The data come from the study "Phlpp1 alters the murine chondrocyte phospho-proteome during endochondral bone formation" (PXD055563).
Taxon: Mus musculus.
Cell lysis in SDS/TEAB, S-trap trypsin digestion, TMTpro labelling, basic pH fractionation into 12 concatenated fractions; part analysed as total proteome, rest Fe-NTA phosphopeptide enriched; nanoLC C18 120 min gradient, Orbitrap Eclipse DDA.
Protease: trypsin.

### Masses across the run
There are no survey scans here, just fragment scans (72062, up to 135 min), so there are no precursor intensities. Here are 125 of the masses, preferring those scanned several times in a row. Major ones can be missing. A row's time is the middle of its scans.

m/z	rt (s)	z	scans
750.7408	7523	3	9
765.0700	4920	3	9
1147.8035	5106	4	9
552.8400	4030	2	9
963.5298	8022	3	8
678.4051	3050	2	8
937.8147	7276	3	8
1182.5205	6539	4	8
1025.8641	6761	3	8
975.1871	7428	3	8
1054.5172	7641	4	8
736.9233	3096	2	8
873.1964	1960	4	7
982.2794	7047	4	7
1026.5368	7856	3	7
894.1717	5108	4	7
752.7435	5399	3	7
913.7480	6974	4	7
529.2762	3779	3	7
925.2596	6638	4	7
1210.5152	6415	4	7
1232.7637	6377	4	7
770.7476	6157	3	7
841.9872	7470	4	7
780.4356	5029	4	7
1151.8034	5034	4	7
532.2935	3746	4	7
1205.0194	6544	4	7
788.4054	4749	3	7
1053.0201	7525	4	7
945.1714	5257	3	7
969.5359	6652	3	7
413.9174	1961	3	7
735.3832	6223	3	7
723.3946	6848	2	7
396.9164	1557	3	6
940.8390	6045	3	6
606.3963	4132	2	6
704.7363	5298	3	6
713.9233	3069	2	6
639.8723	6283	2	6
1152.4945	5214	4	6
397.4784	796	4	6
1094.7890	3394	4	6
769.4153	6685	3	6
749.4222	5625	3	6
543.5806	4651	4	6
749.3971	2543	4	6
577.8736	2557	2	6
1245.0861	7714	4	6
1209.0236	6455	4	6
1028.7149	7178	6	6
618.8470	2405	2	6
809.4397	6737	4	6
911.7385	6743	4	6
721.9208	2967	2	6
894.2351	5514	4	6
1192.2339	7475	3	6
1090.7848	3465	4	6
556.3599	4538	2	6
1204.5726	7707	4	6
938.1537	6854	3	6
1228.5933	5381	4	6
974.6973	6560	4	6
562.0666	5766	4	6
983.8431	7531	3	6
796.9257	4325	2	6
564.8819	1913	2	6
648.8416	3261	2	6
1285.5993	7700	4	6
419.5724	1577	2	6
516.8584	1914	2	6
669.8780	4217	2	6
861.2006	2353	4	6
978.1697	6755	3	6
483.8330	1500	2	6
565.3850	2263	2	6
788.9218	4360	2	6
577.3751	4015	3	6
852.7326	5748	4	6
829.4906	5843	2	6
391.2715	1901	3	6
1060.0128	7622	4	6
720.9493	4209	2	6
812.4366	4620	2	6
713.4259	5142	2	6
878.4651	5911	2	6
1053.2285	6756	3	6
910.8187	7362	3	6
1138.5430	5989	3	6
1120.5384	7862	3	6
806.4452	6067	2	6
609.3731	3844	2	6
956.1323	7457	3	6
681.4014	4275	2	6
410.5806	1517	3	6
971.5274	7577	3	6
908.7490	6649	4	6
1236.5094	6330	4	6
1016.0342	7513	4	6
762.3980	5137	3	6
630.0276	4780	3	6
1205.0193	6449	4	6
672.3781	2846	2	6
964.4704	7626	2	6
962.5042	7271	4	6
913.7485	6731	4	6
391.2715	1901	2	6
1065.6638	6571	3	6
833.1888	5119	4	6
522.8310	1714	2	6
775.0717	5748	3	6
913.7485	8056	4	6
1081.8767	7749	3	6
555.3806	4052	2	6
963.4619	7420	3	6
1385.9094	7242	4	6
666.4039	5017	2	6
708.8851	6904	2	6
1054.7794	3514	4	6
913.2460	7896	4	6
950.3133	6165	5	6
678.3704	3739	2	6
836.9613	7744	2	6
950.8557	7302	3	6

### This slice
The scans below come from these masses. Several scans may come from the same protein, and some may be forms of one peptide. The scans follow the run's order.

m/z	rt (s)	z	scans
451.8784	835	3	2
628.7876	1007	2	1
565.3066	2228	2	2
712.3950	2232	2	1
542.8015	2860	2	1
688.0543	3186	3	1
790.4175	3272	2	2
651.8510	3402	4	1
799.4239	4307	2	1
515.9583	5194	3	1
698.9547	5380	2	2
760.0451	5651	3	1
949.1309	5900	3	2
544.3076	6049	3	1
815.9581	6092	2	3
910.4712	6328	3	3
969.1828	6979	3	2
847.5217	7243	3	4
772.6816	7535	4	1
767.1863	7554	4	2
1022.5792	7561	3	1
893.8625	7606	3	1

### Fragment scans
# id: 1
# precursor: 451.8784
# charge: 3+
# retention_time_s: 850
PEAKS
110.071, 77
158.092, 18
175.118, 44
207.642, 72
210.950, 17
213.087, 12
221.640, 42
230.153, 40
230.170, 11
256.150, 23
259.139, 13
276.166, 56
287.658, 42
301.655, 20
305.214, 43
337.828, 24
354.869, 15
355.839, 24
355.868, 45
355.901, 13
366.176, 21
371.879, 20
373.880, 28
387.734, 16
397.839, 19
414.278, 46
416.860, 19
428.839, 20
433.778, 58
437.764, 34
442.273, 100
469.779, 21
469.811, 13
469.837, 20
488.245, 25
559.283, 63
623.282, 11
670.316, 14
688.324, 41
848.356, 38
Candidates:
- [TMTpro]-HC[Carbamidomethyl]EAM[Oxidation]ETR (confidence 99%)
Labelled peaks: {"immonium H": 110.071, "y1-NH3": 158.092, "y1": 175.118, "b1++": 221.640, "y2-NH3": 259.139, "y2": 276.166, "b2++": 301.655, "cleaved tag": 305.214, "b3++": 366.176, "a1": 414.278, "b1": 442.273, "y4-CH4SO": 488.245, "y5-CH4SO": 559.283, "y5": 623.282, "y6-CH4SO": 688.324, "y7-CH4SO": 848.356}

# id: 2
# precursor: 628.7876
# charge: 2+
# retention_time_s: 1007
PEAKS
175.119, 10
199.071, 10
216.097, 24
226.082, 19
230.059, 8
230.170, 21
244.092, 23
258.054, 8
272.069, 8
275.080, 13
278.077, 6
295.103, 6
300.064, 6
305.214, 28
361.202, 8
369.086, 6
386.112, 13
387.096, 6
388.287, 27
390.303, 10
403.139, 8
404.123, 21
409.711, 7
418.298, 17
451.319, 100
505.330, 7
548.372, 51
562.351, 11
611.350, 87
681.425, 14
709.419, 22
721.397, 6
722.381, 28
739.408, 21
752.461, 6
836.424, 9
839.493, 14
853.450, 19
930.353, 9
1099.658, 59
Candidates:
- NEC[Carbamidomethyl]NQC[Carbamidomethyl]K[TMTpro] (confidence 98%)
Labelled peaks: {"a2": 216.097, "b2-H2O": 226.082, "b2": 244.092, "internal C[Carbamidomethyl]N": 275.080, "cleaved tag": 305.214, "b3-H2O": 386.112, "b3-NH3": 387.096, "internal C[Carbamidomethyl]NQ": 403.139, "b3": 404.123, "y1": 451.319, "y2": 611.350, "y3-H2O": 721.397, "y3-NH3": 722.381, "y3": 739.408, "y4-NH3": 836.424, "y4": 853.450}

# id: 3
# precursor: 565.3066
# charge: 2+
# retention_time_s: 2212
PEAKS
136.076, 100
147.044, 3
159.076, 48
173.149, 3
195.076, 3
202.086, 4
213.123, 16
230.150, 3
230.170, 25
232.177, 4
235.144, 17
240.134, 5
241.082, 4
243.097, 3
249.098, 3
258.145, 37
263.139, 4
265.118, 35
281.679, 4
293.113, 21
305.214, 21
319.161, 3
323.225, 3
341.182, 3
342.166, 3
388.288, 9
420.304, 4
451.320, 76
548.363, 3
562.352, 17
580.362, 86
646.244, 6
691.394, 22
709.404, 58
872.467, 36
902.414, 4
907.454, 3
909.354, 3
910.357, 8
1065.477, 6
Candidates:
- TGVYEEK[TMTpro] (confidence 98%)
Labelled peaks: {"immonium Y": 136.076, "b2": 159.076, "a3": 230.150, "internal VY-CO": 235.144, "b3-H2O": 240.134, "b3": 258.145, "internal VY": 263.139, "internal YE-CO": 265.118, "internal YE": 293.113, "cleaved tag": 305.214, "y1": 451.320, "y2-H2O": 562.352, "y2": 580.362, "y3-H2O": 691.394, "y3": 709.404, "y4": 872.467}

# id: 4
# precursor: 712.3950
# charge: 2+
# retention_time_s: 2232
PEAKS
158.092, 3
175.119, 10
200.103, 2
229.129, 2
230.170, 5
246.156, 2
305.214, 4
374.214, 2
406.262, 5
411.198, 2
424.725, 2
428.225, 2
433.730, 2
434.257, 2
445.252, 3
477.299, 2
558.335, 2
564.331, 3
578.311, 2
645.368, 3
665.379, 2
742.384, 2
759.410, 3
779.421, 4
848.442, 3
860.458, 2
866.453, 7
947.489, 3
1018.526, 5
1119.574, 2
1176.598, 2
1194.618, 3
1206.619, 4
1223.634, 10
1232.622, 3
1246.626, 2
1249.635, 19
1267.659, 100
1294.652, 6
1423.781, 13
Candidates:
- [TMTpro]-TASTNSIAQAR (confidence 99%)
Labelled peaks: {"y1-NH3": 158.092, "y1": 175.119, "y2-NH3": 229.129, "y2": 246.156, "cleaved tag": 305.214, "y3": 374.214, "b1": 406.262, "y4-NH3": 428.225, "y4": 445.252, "b2": 477.299, "y5": 558.335, "b3": 564.331, "y6": 645.368, "b4": 665.379, "y7-NH3": 742.384, "y7": 759.410, "b5": 779.421, "b6-H2O": 848.442, "y8": 860.458, "b6": 866.453, "y9": 947.489, "y10": 1018.526, "p": 1423.781}

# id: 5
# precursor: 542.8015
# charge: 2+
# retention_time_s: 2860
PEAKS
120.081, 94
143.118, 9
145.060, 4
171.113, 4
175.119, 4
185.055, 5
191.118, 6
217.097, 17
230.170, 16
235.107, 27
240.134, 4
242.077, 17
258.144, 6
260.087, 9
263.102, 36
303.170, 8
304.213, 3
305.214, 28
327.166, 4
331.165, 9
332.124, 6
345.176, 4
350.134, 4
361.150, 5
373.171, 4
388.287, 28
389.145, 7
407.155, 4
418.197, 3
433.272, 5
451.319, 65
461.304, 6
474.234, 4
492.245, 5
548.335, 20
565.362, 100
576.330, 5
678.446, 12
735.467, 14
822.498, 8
Candidates:
- FDSGLNK[TMTpro] (confidence 98%)
Labelled peaks: {"immonium F": 120.081, "internal GL-CO": 143.118, "internal SG": 145.060, "internal GL": 171.113, "a2": 235.107, "internal SGL-H2O": 240.134, "internal DSG-H2O": 242.077, "internal SGL": 258.144, "internal DSG": 260.087, "b2": 263.102, "cleaved tag": 305.214, "b3-H2O": 332.124, "b3": 350.134, "internal DSGL": 373.171, "b4-H2O": 389.145, "b4": 407.155, "y1": 451.319, "y2-NH3": 548.335, "y2": 565.362, "y3": 678.446, "y4": 735.467, "y5": 822.498}

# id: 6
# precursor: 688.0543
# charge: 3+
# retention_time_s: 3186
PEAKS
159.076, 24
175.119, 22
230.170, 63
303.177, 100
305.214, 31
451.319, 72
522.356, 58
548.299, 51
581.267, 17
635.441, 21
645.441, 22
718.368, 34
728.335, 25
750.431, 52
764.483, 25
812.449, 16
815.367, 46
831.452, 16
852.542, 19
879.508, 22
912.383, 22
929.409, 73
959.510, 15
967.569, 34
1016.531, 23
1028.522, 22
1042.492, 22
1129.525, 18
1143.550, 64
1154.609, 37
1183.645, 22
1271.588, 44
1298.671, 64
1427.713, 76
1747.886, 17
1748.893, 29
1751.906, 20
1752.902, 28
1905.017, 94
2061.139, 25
Candidates:
- [TMTpro]-K[TMTpro]DDTDDEIAK[TMTpro] (confidence 99%)
Labelled peaks: {"cleaved tag": 305.214, "y1": 451.319, "y2": 522.356, "y7++": 548.299, "y3": 635.441, "y4": 764.483, "b2": 852.542, "y5": 879.508, "b3": 967.569, "b5": 1183.645, "b6": 1298.671, "b7": 1427.713}

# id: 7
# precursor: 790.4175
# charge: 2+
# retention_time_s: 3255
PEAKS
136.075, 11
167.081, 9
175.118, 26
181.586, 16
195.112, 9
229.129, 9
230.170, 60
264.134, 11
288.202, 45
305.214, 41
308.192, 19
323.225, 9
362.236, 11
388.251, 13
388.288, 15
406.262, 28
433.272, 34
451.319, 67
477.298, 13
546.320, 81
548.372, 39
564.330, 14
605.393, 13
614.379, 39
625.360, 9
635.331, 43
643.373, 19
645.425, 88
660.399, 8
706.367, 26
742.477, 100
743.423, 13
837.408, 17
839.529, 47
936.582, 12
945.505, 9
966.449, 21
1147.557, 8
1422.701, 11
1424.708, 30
Candidates:
- [TMTpro]-QSN[Deamidated]AMEYK[TMTpro] (confidence 98%)
Labelled peaks: {"immonium Y": 136.075, "cleaved tag": 305.214, "b1": 433.272, "y1": 451.319, "y2": 614.379, "b3": 635.331, "b4": 706.367, "y3": 743.423, "b5": 837.408, "y5": 945.505, "b6": 966.449, "y7": 1147.557}

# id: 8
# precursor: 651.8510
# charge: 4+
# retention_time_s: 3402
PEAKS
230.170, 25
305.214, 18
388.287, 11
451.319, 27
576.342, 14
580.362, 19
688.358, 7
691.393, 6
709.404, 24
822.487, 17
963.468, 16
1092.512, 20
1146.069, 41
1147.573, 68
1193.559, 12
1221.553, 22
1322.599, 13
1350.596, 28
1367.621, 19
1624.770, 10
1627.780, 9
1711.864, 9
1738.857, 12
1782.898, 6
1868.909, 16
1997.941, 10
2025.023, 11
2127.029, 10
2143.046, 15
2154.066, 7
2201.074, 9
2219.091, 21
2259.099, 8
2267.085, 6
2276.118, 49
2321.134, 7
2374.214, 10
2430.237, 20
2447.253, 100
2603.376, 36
Candidates:
- [TMTpro]-RDEEEEEEK[TMTpro]LEEK[TMTpro] (confidence 99%)
Labelled peaks: {"cleaved tag": 305.214, "y1": 451.319, "b2": 576.342, "y2": 580.362, "b3-NH3": 688.358, "y3-H2O": 691.393, "y3": 709.404, "y4": 822.487, "b5": 963.468, "b6": 1092.512, "a7": 1193.559, "b7": 1221.553, "a8": 1322.599, "b8": 1350.596, "b9": 1782.898, "b11": 2025.023, "y12-NH3": 2127.029, "b12": 2154.066}

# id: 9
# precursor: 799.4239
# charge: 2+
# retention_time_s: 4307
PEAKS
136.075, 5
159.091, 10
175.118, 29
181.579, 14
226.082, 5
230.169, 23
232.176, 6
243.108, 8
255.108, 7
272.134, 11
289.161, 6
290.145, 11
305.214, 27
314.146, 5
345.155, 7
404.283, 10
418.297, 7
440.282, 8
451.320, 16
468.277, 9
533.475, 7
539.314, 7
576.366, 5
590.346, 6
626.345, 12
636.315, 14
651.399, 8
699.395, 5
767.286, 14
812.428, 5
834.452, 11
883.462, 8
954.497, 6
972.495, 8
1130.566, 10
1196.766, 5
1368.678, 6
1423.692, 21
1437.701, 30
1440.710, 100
Candidates:
- [TMTpro]-YASWAANQINR (confidence 99%)
Labelled peaks: {"immonium Y": 136.075, "immonium W": 159.091, "y1": 175.118, "y2-NH3": 272.134, "y2": 289.161, "cleaved tag": 305.214, "internal ANQ": 314.146, "internal ASW": 345.155, "a1": 440.282, "b1": 468.277, "b2": 539.314, "b3": 626.345, "b4": 812.428, "b5": 883.462, "b6": 954.497, "y8": 972.495, "y10": 1130.566}

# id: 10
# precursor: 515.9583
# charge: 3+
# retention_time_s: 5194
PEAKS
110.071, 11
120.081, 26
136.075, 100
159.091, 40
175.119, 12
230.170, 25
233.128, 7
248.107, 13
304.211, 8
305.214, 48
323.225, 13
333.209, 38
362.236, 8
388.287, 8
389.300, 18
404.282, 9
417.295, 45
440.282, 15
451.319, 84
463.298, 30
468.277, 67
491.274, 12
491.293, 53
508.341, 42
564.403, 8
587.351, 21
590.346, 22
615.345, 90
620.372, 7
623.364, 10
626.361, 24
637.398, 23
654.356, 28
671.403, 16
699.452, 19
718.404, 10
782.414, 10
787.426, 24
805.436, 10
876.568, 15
Candidates:
- [TMTpro]-YFPYYGK[TMTpro] (confidence 98%)
Labelled peaks: {"immonium F": 120.081, "immonium Y": 136.075, "cleaved tag": 305.214, "a1": 440.282, "y1": 451.319, "b1": 468.277, "y2": 508.341, "a2": 587.351, "b2": 615.345, "y3": 671.403}

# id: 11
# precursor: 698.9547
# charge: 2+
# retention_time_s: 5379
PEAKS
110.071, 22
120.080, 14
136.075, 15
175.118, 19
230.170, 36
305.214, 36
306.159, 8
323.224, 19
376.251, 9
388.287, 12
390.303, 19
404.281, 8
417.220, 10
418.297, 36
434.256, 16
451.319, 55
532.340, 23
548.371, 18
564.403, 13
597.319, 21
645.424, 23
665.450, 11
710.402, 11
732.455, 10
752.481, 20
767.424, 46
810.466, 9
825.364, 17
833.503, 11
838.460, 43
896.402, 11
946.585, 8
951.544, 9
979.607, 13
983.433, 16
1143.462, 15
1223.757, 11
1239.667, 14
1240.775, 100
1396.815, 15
Candidates:
- [TMTpro]-INLSTLK[TMTpro] (confidence 99%)
Labelled peaks: {"cleaved tag": 305.214, "a1": 390.303, "b1": 418.297, "y1": 451.319, "b2": 532.340, "y2": 564.403, "b3": 645.424, "y3": 665.450, "b4": 732.455, "y4": 752.481, "b5": 833.503, "b6": 946.585, "y6": 979.607}

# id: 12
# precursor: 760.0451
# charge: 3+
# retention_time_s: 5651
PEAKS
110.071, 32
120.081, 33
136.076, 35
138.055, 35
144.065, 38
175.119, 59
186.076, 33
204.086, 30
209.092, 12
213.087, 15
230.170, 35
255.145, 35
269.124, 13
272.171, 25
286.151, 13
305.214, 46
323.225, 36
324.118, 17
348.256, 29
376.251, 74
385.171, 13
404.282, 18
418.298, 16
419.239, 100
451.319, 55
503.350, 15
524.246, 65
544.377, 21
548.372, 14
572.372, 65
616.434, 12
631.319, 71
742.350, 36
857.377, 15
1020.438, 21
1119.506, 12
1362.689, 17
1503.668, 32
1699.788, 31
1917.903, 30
Candidates: unknown

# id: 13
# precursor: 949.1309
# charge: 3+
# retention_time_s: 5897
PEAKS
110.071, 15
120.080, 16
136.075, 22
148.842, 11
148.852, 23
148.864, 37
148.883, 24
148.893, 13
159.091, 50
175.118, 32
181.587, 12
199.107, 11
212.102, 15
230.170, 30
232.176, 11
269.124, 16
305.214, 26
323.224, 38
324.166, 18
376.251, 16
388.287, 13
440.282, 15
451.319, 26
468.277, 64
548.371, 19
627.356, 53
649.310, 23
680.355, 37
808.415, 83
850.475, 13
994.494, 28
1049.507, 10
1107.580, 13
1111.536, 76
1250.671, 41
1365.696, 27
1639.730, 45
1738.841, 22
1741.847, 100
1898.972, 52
Candidates:
- [TMTpro]-YPDQWIVPGGGMEPEEEPGGAAVR (confidence 90%)
Labelled peaks: {"immonium Y": 136.075, "immonium W": 159.091, "y1": 175.118, "internal PGG": 212.102, "internal PGGG": 269.124, "cleaved tag": 305.214, "a1": 440.282, "b1": 468.277, "y7": 627.356, "b3": 680.355, "b4": 808.415, "b5": 994.494, "b6": 1107.580, "y11": 1111.536, "y17": 1639.730}

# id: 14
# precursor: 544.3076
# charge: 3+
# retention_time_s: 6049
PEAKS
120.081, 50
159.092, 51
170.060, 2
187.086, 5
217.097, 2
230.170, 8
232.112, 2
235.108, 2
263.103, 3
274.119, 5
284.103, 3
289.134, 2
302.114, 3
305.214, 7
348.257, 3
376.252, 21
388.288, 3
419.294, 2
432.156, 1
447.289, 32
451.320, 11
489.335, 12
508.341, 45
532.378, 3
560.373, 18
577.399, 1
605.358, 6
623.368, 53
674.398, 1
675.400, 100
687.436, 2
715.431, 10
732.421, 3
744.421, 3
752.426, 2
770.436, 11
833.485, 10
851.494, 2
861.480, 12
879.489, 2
Candidates:
- [TMTpro]-AAIDWFDGK[TMTpro] (confidence 99%)
Labelled peaks: {"immonium F": 120.081, "immonium W": 159.092, "internal FD-CO": 235.108, "internal FD": 263.103, "internal DW-CO": 274.119, "internal DW": 302.114, "cleaved tag": 305.214, "a1": 348.257, "b1": 376.252, "a2": 419.294, "b2": 447.289, "y1": 451.320, "y2": 508.341, "a3": 532.378, "b3": 560.373, "y3-H2O": 605.358, "y3": 623.368, "b4": 675.400, "y4-H2O": 752.426, "y4": 770.436, "a5": 833.485, "b5": 861.480}

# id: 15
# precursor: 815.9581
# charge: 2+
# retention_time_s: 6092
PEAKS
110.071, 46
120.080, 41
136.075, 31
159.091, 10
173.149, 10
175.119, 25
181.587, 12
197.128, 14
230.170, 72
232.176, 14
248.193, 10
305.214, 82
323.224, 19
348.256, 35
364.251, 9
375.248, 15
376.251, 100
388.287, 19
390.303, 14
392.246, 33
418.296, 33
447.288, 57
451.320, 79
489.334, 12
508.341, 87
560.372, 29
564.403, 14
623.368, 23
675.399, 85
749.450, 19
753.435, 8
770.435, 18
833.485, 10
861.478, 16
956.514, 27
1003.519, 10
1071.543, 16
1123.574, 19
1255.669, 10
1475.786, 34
The same neutral mass as scan 14, at another charge. Recurring here: scan 14's b2, b3, b4, b5, y1, y2, y3 and y4.
Candidates:
- [TMTpro]-AAIDWFDGK[TMTpro] (confidence 99%)
Labelled peaks: {"immonium F": 120.080, "immonium W": 159.091, "cleaved tag": 305.214, "a1": 348.256, "b1": 376.251, "b2": 447.288, "y1": 451.320, "y2": 508.341, "b3": 560.372, "y3": 623.368, "b4": 675.399, "y4": 770.435, "a5": 833.485, "b5": 861.478, "y5": 956.514, "y6": 1071.543, "b7": 1123.574, "y8": 1255.669}

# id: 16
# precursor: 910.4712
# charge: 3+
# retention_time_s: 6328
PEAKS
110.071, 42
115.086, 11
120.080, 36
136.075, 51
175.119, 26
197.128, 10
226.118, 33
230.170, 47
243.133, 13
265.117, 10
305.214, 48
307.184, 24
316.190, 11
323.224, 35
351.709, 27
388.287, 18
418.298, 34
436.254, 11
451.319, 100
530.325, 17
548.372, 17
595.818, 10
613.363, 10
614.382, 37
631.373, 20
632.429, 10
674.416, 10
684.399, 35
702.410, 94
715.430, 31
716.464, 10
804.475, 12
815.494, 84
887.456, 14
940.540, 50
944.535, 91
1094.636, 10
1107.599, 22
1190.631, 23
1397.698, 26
Candidates:
- [TMTpro]-PQTALEYTFSMSEPQTYK[TMTpro] (confidence 99%)
Labelled peaks: {"immonium F": 120.080, "immonium Y": 136.075, "internal PQ": 226.118, "internal LE": 243.133, "internal YT": 265.117, "cleaved tag": 305.214, "y1": 451.319, "b2": 530.325, "b3-H2O": 613.363, "y2": 614.382, "b3": 631.373, "a4": 674.416, "b4-H2O": 684.399, "b4": 702.410, "y3": 715.430, "b5": 815.494, "y5": 940.540, "b6": 944.535, "b7": 1107.599, "b8-H2O": 1190.631}

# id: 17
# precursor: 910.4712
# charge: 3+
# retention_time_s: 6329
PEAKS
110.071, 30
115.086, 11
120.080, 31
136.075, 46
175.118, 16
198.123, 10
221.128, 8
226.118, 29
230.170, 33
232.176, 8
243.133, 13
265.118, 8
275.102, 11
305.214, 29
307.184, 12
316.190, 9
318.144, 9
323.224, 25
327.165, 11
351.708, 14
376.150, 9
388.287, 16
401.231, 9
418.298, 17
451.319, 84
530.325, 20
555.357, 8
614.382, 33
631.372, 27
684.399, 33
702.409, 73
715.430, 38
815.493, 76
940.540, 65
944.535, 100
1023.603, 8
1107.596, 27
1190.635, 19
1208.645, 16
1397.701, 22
Same precursor as scan 16 and at about the same time. Shared peaks include that scan's b4, b5, b6, b7, y1, y2, y3 and y5.
Candidates:
- [TMTpro]-PQTALEYTFSMSEPQTYK[TMTpro] (confidence 99%)
Labelled peaks: {"immonium F": 120.080, "immonium Y": 136.075, "internal PQ-CO": 198.123, "internal PQ": 226.118, "internal LE": 243.133, "internal YT": 265.118, "cleaved tag": 305.214, "internal PQT": 327.165, "y1": 451.319, "b2": 530.325, "y2": 614.382, "b3": 631.372, "b4-H2O": 684.399, "b4": 702.409, "y3": 715.430, "b5": 815.493, "y5": 940.540, "b6": 944.535, "b7": 1107.596, "b8-H2O": 1190.635, "b8": 1208.645}

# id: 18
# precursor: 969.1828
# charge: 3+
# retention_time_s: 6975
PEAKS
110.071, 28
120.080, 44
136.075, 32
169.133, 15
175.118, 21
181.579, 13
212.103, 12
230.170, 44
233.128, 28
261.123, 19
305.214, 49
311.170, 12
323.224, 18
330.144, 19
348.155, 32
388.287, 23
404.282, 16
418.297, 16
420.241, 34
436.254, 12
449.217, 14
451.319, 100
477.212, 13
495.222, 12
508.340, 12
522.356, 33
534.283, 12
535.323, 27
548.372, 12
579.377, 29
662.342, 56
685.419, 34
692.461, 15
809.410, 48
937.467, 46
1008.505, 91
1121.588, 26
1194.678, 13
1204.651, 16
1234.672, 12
Candidates:
- [TMTpro]-N[Deamidated]NQFQALLQYADPVNAQYAK[TMTpro] (confidence 90%)
- [TMTpro]-NN[Deamidated]QFQALLQYADPVNAQYAK[TMTpro] (confidence 5%)
The site of the modification is ambiguous.
Labelled peaks (top candidate): {"immonium F": 120.080, "immonium Y": 136.075, "cleaved tag": 305.214, "internal PVN": 311.170, "b1": 420.241, "y1": 451.319, "internal NAQY": 477.212, "y2": 522.356, "b2": 534.283, "b3": 662.342, "y3": 685.419, "b4": 809.410, "b5": 937.467, "b6": 1008.505, "b7": 1121.588, "y8": 1194.678, "b8": 1234.672}

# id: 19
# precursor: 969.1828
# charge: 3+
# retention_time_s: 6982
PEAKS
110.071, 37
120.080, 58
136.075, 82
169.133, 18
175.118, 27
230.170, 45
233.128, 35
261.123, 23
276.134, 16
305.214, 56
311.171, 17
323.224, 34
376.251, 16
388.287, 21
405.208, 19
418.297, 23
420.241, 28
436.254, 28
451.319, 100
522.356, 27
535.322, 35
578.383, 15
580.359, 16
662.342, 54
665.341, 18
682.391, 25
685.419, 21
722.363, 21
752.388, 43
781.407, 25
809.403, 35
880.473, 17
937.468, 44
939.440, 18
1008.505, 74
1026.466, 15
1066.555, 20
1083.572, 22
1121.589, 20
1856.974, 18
The same precursor as scan 18 and at about the same time. The peaks in common include scan 18's b3, b4, b5, b6, b7, y1, y2 and y3.
Candidates:
- [TMTpro]-N[Deamidated]NQFQALLQYADPVNAQYAK[TMTpro] (confidence 85%)
Labelled peaks: {"immonium F": 120.080, "immonium Y": 136.075, "internal QF": 276.134, "cleaved tag": 305.214, "internal PVN": 311.171, "b1": 420.241, "y1": 451.319, "y2": 522.356, "b3": 662.342, "y3": 685.419, "b4": 809.403, "b5": 937.468, "b6": 1008.505, "b7": 1121.589}

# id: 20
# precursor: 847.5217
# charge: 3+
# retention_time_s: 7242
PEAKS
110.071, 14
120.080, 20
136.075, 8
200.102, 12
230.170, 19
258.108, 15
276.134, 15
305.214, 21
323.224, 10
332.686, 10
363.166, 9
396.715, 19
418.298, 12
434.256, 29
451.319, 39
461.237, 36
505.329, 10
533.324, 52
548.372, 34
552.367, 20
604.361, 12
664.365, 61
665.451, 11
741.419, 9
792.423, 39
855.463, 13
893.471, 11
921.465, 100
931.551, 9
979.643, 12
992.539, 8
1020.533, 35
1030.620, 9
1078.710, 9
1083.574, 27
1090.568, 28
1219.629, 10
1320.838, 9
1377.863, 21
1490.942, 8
Candidates:
- [TMTpro]-LK[TMTpro]EVLEGLQEQLTK[TMTpro] (confidence 99%)
Labelled peaks: {"cleaved tag": 305.214, "b1": 418.298, "y1": 451.319, "y2": 552.367, "y3": 665.451, "b3": 979.643, "b4": 1078.710, "b6": 1320.838, "b7": 1377.863, "b8": 1490.942}

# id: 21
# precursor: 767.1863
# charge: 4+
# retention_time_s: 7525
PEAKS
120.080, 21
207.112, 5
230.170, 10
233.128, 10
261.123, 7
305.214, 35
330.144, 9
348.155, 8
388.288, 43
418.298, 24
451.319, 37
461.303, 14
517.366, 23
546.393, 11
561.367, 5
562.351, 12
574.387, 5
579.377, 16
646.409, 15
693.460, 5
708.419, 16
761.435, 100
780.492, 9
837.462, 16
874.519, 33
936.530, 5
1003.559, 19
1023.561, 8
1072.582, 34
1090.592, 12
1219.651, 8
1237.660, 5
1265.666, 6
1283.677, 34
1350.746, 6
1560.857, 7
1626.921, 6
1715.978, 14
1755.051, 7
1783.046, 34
Candidates:
- [TMTpro]-LVEDLESFLK[TMTpro]PYSVEEQK[TMTpro] (confidence 99%)
Labelled peaks: {"immonium F": 120.080, "internal PY-CO": 233.128, "internal PY": 261.123, "cleaved tag": 305.214, "internal PYS-H2O": 330.144, "internal PYS": 348.155, "b1": 418.298, "y1": 451.319, "b2": 517.366, "internal LK[TMTpro]": 546.393, "y2-H2O": 561.367, "y2-NH3": 562.351, "y2": 579.377, "b3": 646.409, "internal FLK[TMTpro]": 693.460, "y3": 708.419, "b4": 761.435, "internal SFLK[TMTpro]": 780.492, "y4": 837.462, "b5": 874.519, "y5": 936.530, "b6": 1003.559, "y6": 1023.561, "b7-H2O": 1072.582, "b7": 1090.592, "b8-H2O": 1219.651, "b8": 1237.660, "y8-H2O": 1265.666, "y8": 1283.677, "b9": 1350.746, "y9": 1715.978, "a10": 1755.051, "b10": 1783.046}

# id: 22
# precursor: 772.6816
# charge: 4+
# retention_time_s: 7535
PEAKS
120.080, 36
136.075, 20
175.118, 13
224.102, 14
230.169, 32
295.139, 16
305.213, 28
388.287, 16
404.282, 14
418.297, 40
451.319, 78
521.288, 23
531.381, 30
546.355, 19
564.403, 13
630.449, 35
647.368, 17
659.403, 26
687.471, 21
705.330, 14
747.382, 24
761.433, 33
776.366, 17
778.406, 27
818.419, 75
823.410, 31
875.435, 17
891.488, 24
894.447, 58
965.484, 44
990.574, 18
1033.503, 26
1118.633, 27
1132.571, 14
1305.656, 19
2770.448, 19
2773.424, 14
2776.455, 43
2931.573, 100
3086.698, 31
Candidates:
- [TMTpro]-LVEDLESFLK[TMTpro]PYSVEEQK[TMTpro] with a sodium ion in place of a proton (+21.982 Da); the site is not settled (confidence 40%)
Labelled peaks: {"immonium F": 120.080, "immonium Y": 136.075, "cleaved tag": 305.213, "b1": 418.297, "y1": 451.319, "b4": 761.433, "y11-H2O++": 990.574, "y8": 1305.656}

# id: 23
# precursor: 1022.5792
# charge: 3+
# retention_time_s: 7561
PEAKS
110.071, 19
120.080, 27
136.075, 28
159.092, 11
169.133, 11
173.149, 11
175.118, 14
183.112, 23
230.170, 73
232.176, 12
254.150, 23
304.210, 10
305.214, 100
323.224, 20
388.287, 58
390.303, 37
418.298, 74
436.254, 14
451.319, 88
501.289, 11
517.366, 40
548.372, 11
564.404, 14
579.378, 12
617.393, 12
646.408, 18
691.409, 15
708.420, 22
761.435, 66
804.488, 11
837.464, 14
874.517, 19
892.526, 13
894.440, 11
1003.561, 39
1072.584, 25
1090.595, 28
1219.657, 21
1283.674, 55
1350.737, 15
Same neutral mass as scan 21, in a different charge state. Recurring here: scan 21's b6, b7, b9, y1, y2, y3, y4 and y8.
Candidates:
- [TMTpro]-LVEDLESFLK[TMTpro]PYSVEEQK[TMTpro] (confidence 99%)
Labelled peaks: {"immonium F": 120.080, "immonium Y": 136.075, "cleaved tag": 305.214, "a1": 390.303, "b1": 418.298, "y1": 451.319, "b2": 517.366, "y2": 579.378, "b3": 646.408, "y3": 708.420, "b4": 761.435, "y4": 837.464, "b5": 874.517, "b6": 1003.561, "b7-H2O": 1072.584, "b7": 1090.595, "b8-H2O": 1219.657, "y8": 1283.674, "b9": 1350.737}

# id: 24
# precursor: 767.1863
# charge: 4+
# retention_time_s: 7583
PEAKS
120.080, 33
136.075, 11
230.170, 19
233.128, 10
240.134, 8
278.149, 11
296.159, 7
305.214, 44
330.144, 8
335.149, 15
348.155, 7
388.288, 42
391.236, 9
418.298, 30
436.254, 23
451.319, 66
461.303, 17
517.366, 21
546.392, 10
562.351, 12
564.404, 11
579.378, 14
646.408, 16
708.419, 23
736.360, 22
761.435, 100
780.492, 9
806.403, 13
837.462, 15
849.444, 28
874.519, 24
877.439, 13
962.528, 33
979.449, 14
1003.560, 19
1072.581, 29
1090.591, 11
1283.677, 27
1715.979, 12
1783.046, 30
Same precursor as scan 21. Shared peaks include that scan's b7, b10, y1, y2, y3, y4, y8 and y9.
Candidates:
- [TMTpro]-LVEDLESFLK[TMTpro]PYSVEEQK[TMTpro] (confidence 99%)
Labelled peaks: {"immonium F": 120.080, "immonium Y": 136.075, "cleaved tag": 305.214, "internal PYS-H2O": 330.144, "internal PYS": 348.155, "b1": 418.298, "y1": 451.319, "b2": 517.366, "internal LK[TMTpro]": 546.392, "y2-NH3": 562.351, "y2": 579.378, "b3": 646.408, "y3": 708.419, "b4": 761.435, "internal SFLK[TMTpro]": 780.492, "y4": 837.462, "b5": 874.519, "b6": 1003.560, "b7-H2O": 1072.581, "b7": 1090.591, "y8": 1283.677, "y9": 1715.979, "b10": 1783.046}

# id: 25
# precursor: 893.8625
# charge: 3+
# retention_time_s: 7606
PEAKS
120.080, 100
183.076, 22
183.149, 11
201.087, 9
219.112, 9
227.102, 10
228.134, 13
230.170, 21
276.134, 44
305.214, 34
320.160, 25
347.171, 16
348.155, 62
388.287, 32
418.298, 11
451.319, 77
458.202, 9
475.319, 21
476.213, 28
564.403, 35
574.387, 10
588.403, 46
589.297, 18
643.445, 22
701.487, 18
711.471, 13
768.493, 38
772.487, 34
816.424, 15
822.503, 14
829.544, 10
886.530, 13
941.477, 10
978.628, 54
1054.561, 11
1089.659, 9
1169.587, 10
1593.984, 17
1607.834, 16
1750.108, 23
Candidates:
- [Acetyl]-SAFQINLNPLK[TMTpro]EPLGFIK[TMTpro] (confidence 99%)
Labelled peaks: {"immonium F": 120.080, "b2-H2O": 183.076, "b2": 201.087, "internal AF": 219.112, "internal EP": 227.102, "internal IN": 228.134, "internal FQ": 276.134, "cleaved tag": 305.214, "a3": 320.160, "internal AFQ": 347.171, "b3": 348.155, "y1": 451.319, "b4-H2O": 458.202, "b4": 476.213, "y2": 564.403, "b5": 589.297, "internal PLK[TMTpro]": 643.445, "y3": 711.471, "y4": 768.493, "internal PLK[TMTpro]E": 772.487, "b7": 816.424, "y6": 978.628, "y7-H2O": 1089.659, "y10": 1750.108}

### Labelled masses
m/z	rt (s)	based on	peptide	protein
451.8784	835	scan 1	[TMTpro]-HC[Carbamidomethyl]EAM[Oxidation]ETR	Bltp3a
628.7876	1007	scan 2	NEC[Carbamidomethyl]NQC[Carbamidomethyl]K[TMTpro]	Fus
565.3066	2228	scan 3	TGVYEEK[TMTpro]	Canx
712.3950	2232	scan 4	[TMTpro]-TASTNSIAQAR	Gng12
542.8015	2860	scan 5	FDSGLNK[TMTpro]	Atp1b3
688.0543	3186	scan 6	[TMTpro]-K[TMTpro]DDTDDEIAK[TMTpro]	Canx
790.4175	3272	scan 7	[TMTpro]-QSN[Deamidated]AMEYK[TMTpro]	Canx
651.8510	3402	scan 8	[TMTpro]-RDEEEEEEK[TMTpro]LEEK[TMTpro]	Canx
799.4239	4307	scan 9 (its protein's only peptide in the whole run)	[TMTpro]-YASWAANQINR	Emc2 (rests on one peptide)
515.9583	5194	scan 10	[TMTpro]-YFPYYGK[TMTpro]	Atp1b3 (or a close relative)
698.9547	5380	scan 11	[TMTpro]-INLSTLK[TMTpro]	Bltp3a
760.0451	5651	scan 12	unlabelled	-
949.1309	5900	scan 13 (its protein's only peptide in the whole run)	[TMTpro]-YPDQWIVPGGGMEPEEEPGGAAVR	Nudt4 (rests on one peptide)
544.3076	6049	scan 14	[TMTpro]-AAIDWFDGK[TMTpro]	Fus
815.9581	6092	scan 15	[TMTpro]-AAIDWFDGK[TMTpro]	Fus
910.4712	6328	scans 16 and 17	[TMTpro]-PQTALEYTFSMSEPQTYK[TMTpro]	Atp1b3
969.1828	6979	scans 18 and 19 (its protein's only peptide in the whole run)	[TMTpro]-N[Deamidated]NQFQALLQYADPVNAQYAK[TMTpro] (site uncertain)	Ptbp3 (rests on one peptide)
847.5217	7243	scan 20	[TMTpro]-LK[TMTpro]EVLEGLQEQLTK[TMTpro]	Bltp3a
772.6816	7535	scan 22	[TMTpro]-LVEDLESFLK[TMTpro]PYSVEEQK[TMTpro] + a sodium ion in place of a proton (+21.982 Da) (site open) (only a guess)	Atp1b3, if the peptide is right
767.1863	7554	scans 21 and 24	[TMTpro]-LVEDLESFLK[TMTpro]PYSVEEQK[TMTpro]	Atp1b3
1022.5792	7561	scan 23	[TMTpro]-LVEDLESFLK[TMTpro]PYSVEEQK[TMTpro]	Atp1b3
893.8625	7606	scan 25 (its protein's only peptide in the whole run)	[Acetyl]-SAFQINLNPLK[TMTpro]EPLGFIK[TMTpro]	Sypl1 (rests on one peptide)

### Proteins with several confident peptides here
- Scans 1, 11 and 20: 3 peptides of MKIAA4127 protein (Bltp3a, Q570Z6). These scans cover residues 106-112, 462-469 and 914-927 of its 1510 residues.
- Scans 2, 14 and 15: 2 peptides of RNA-binding protein FUS (Fus, P56959). These scans cover residues 342-350 and 435-441 of its 518 residues.
- Scans 3, 6, 7 and 8: 4 peptides of Calnexin (Canx, P35564). These scans cover residues 91-100, 212-218, 509-516 and 538-550 of its 591 residues.
- Scans 5, 10, 16, 17, 21, 23 and 24: 4 peptides of Sodium/potassium-transporting ATPase subunit beta-3 (Atp1b3, P97370). These scans cover residues 87-104, 106-123, 213-219 and 236-242 of its 278 residues. 1 of the peptides could also come from a close relative. Scan 22 may belong here too.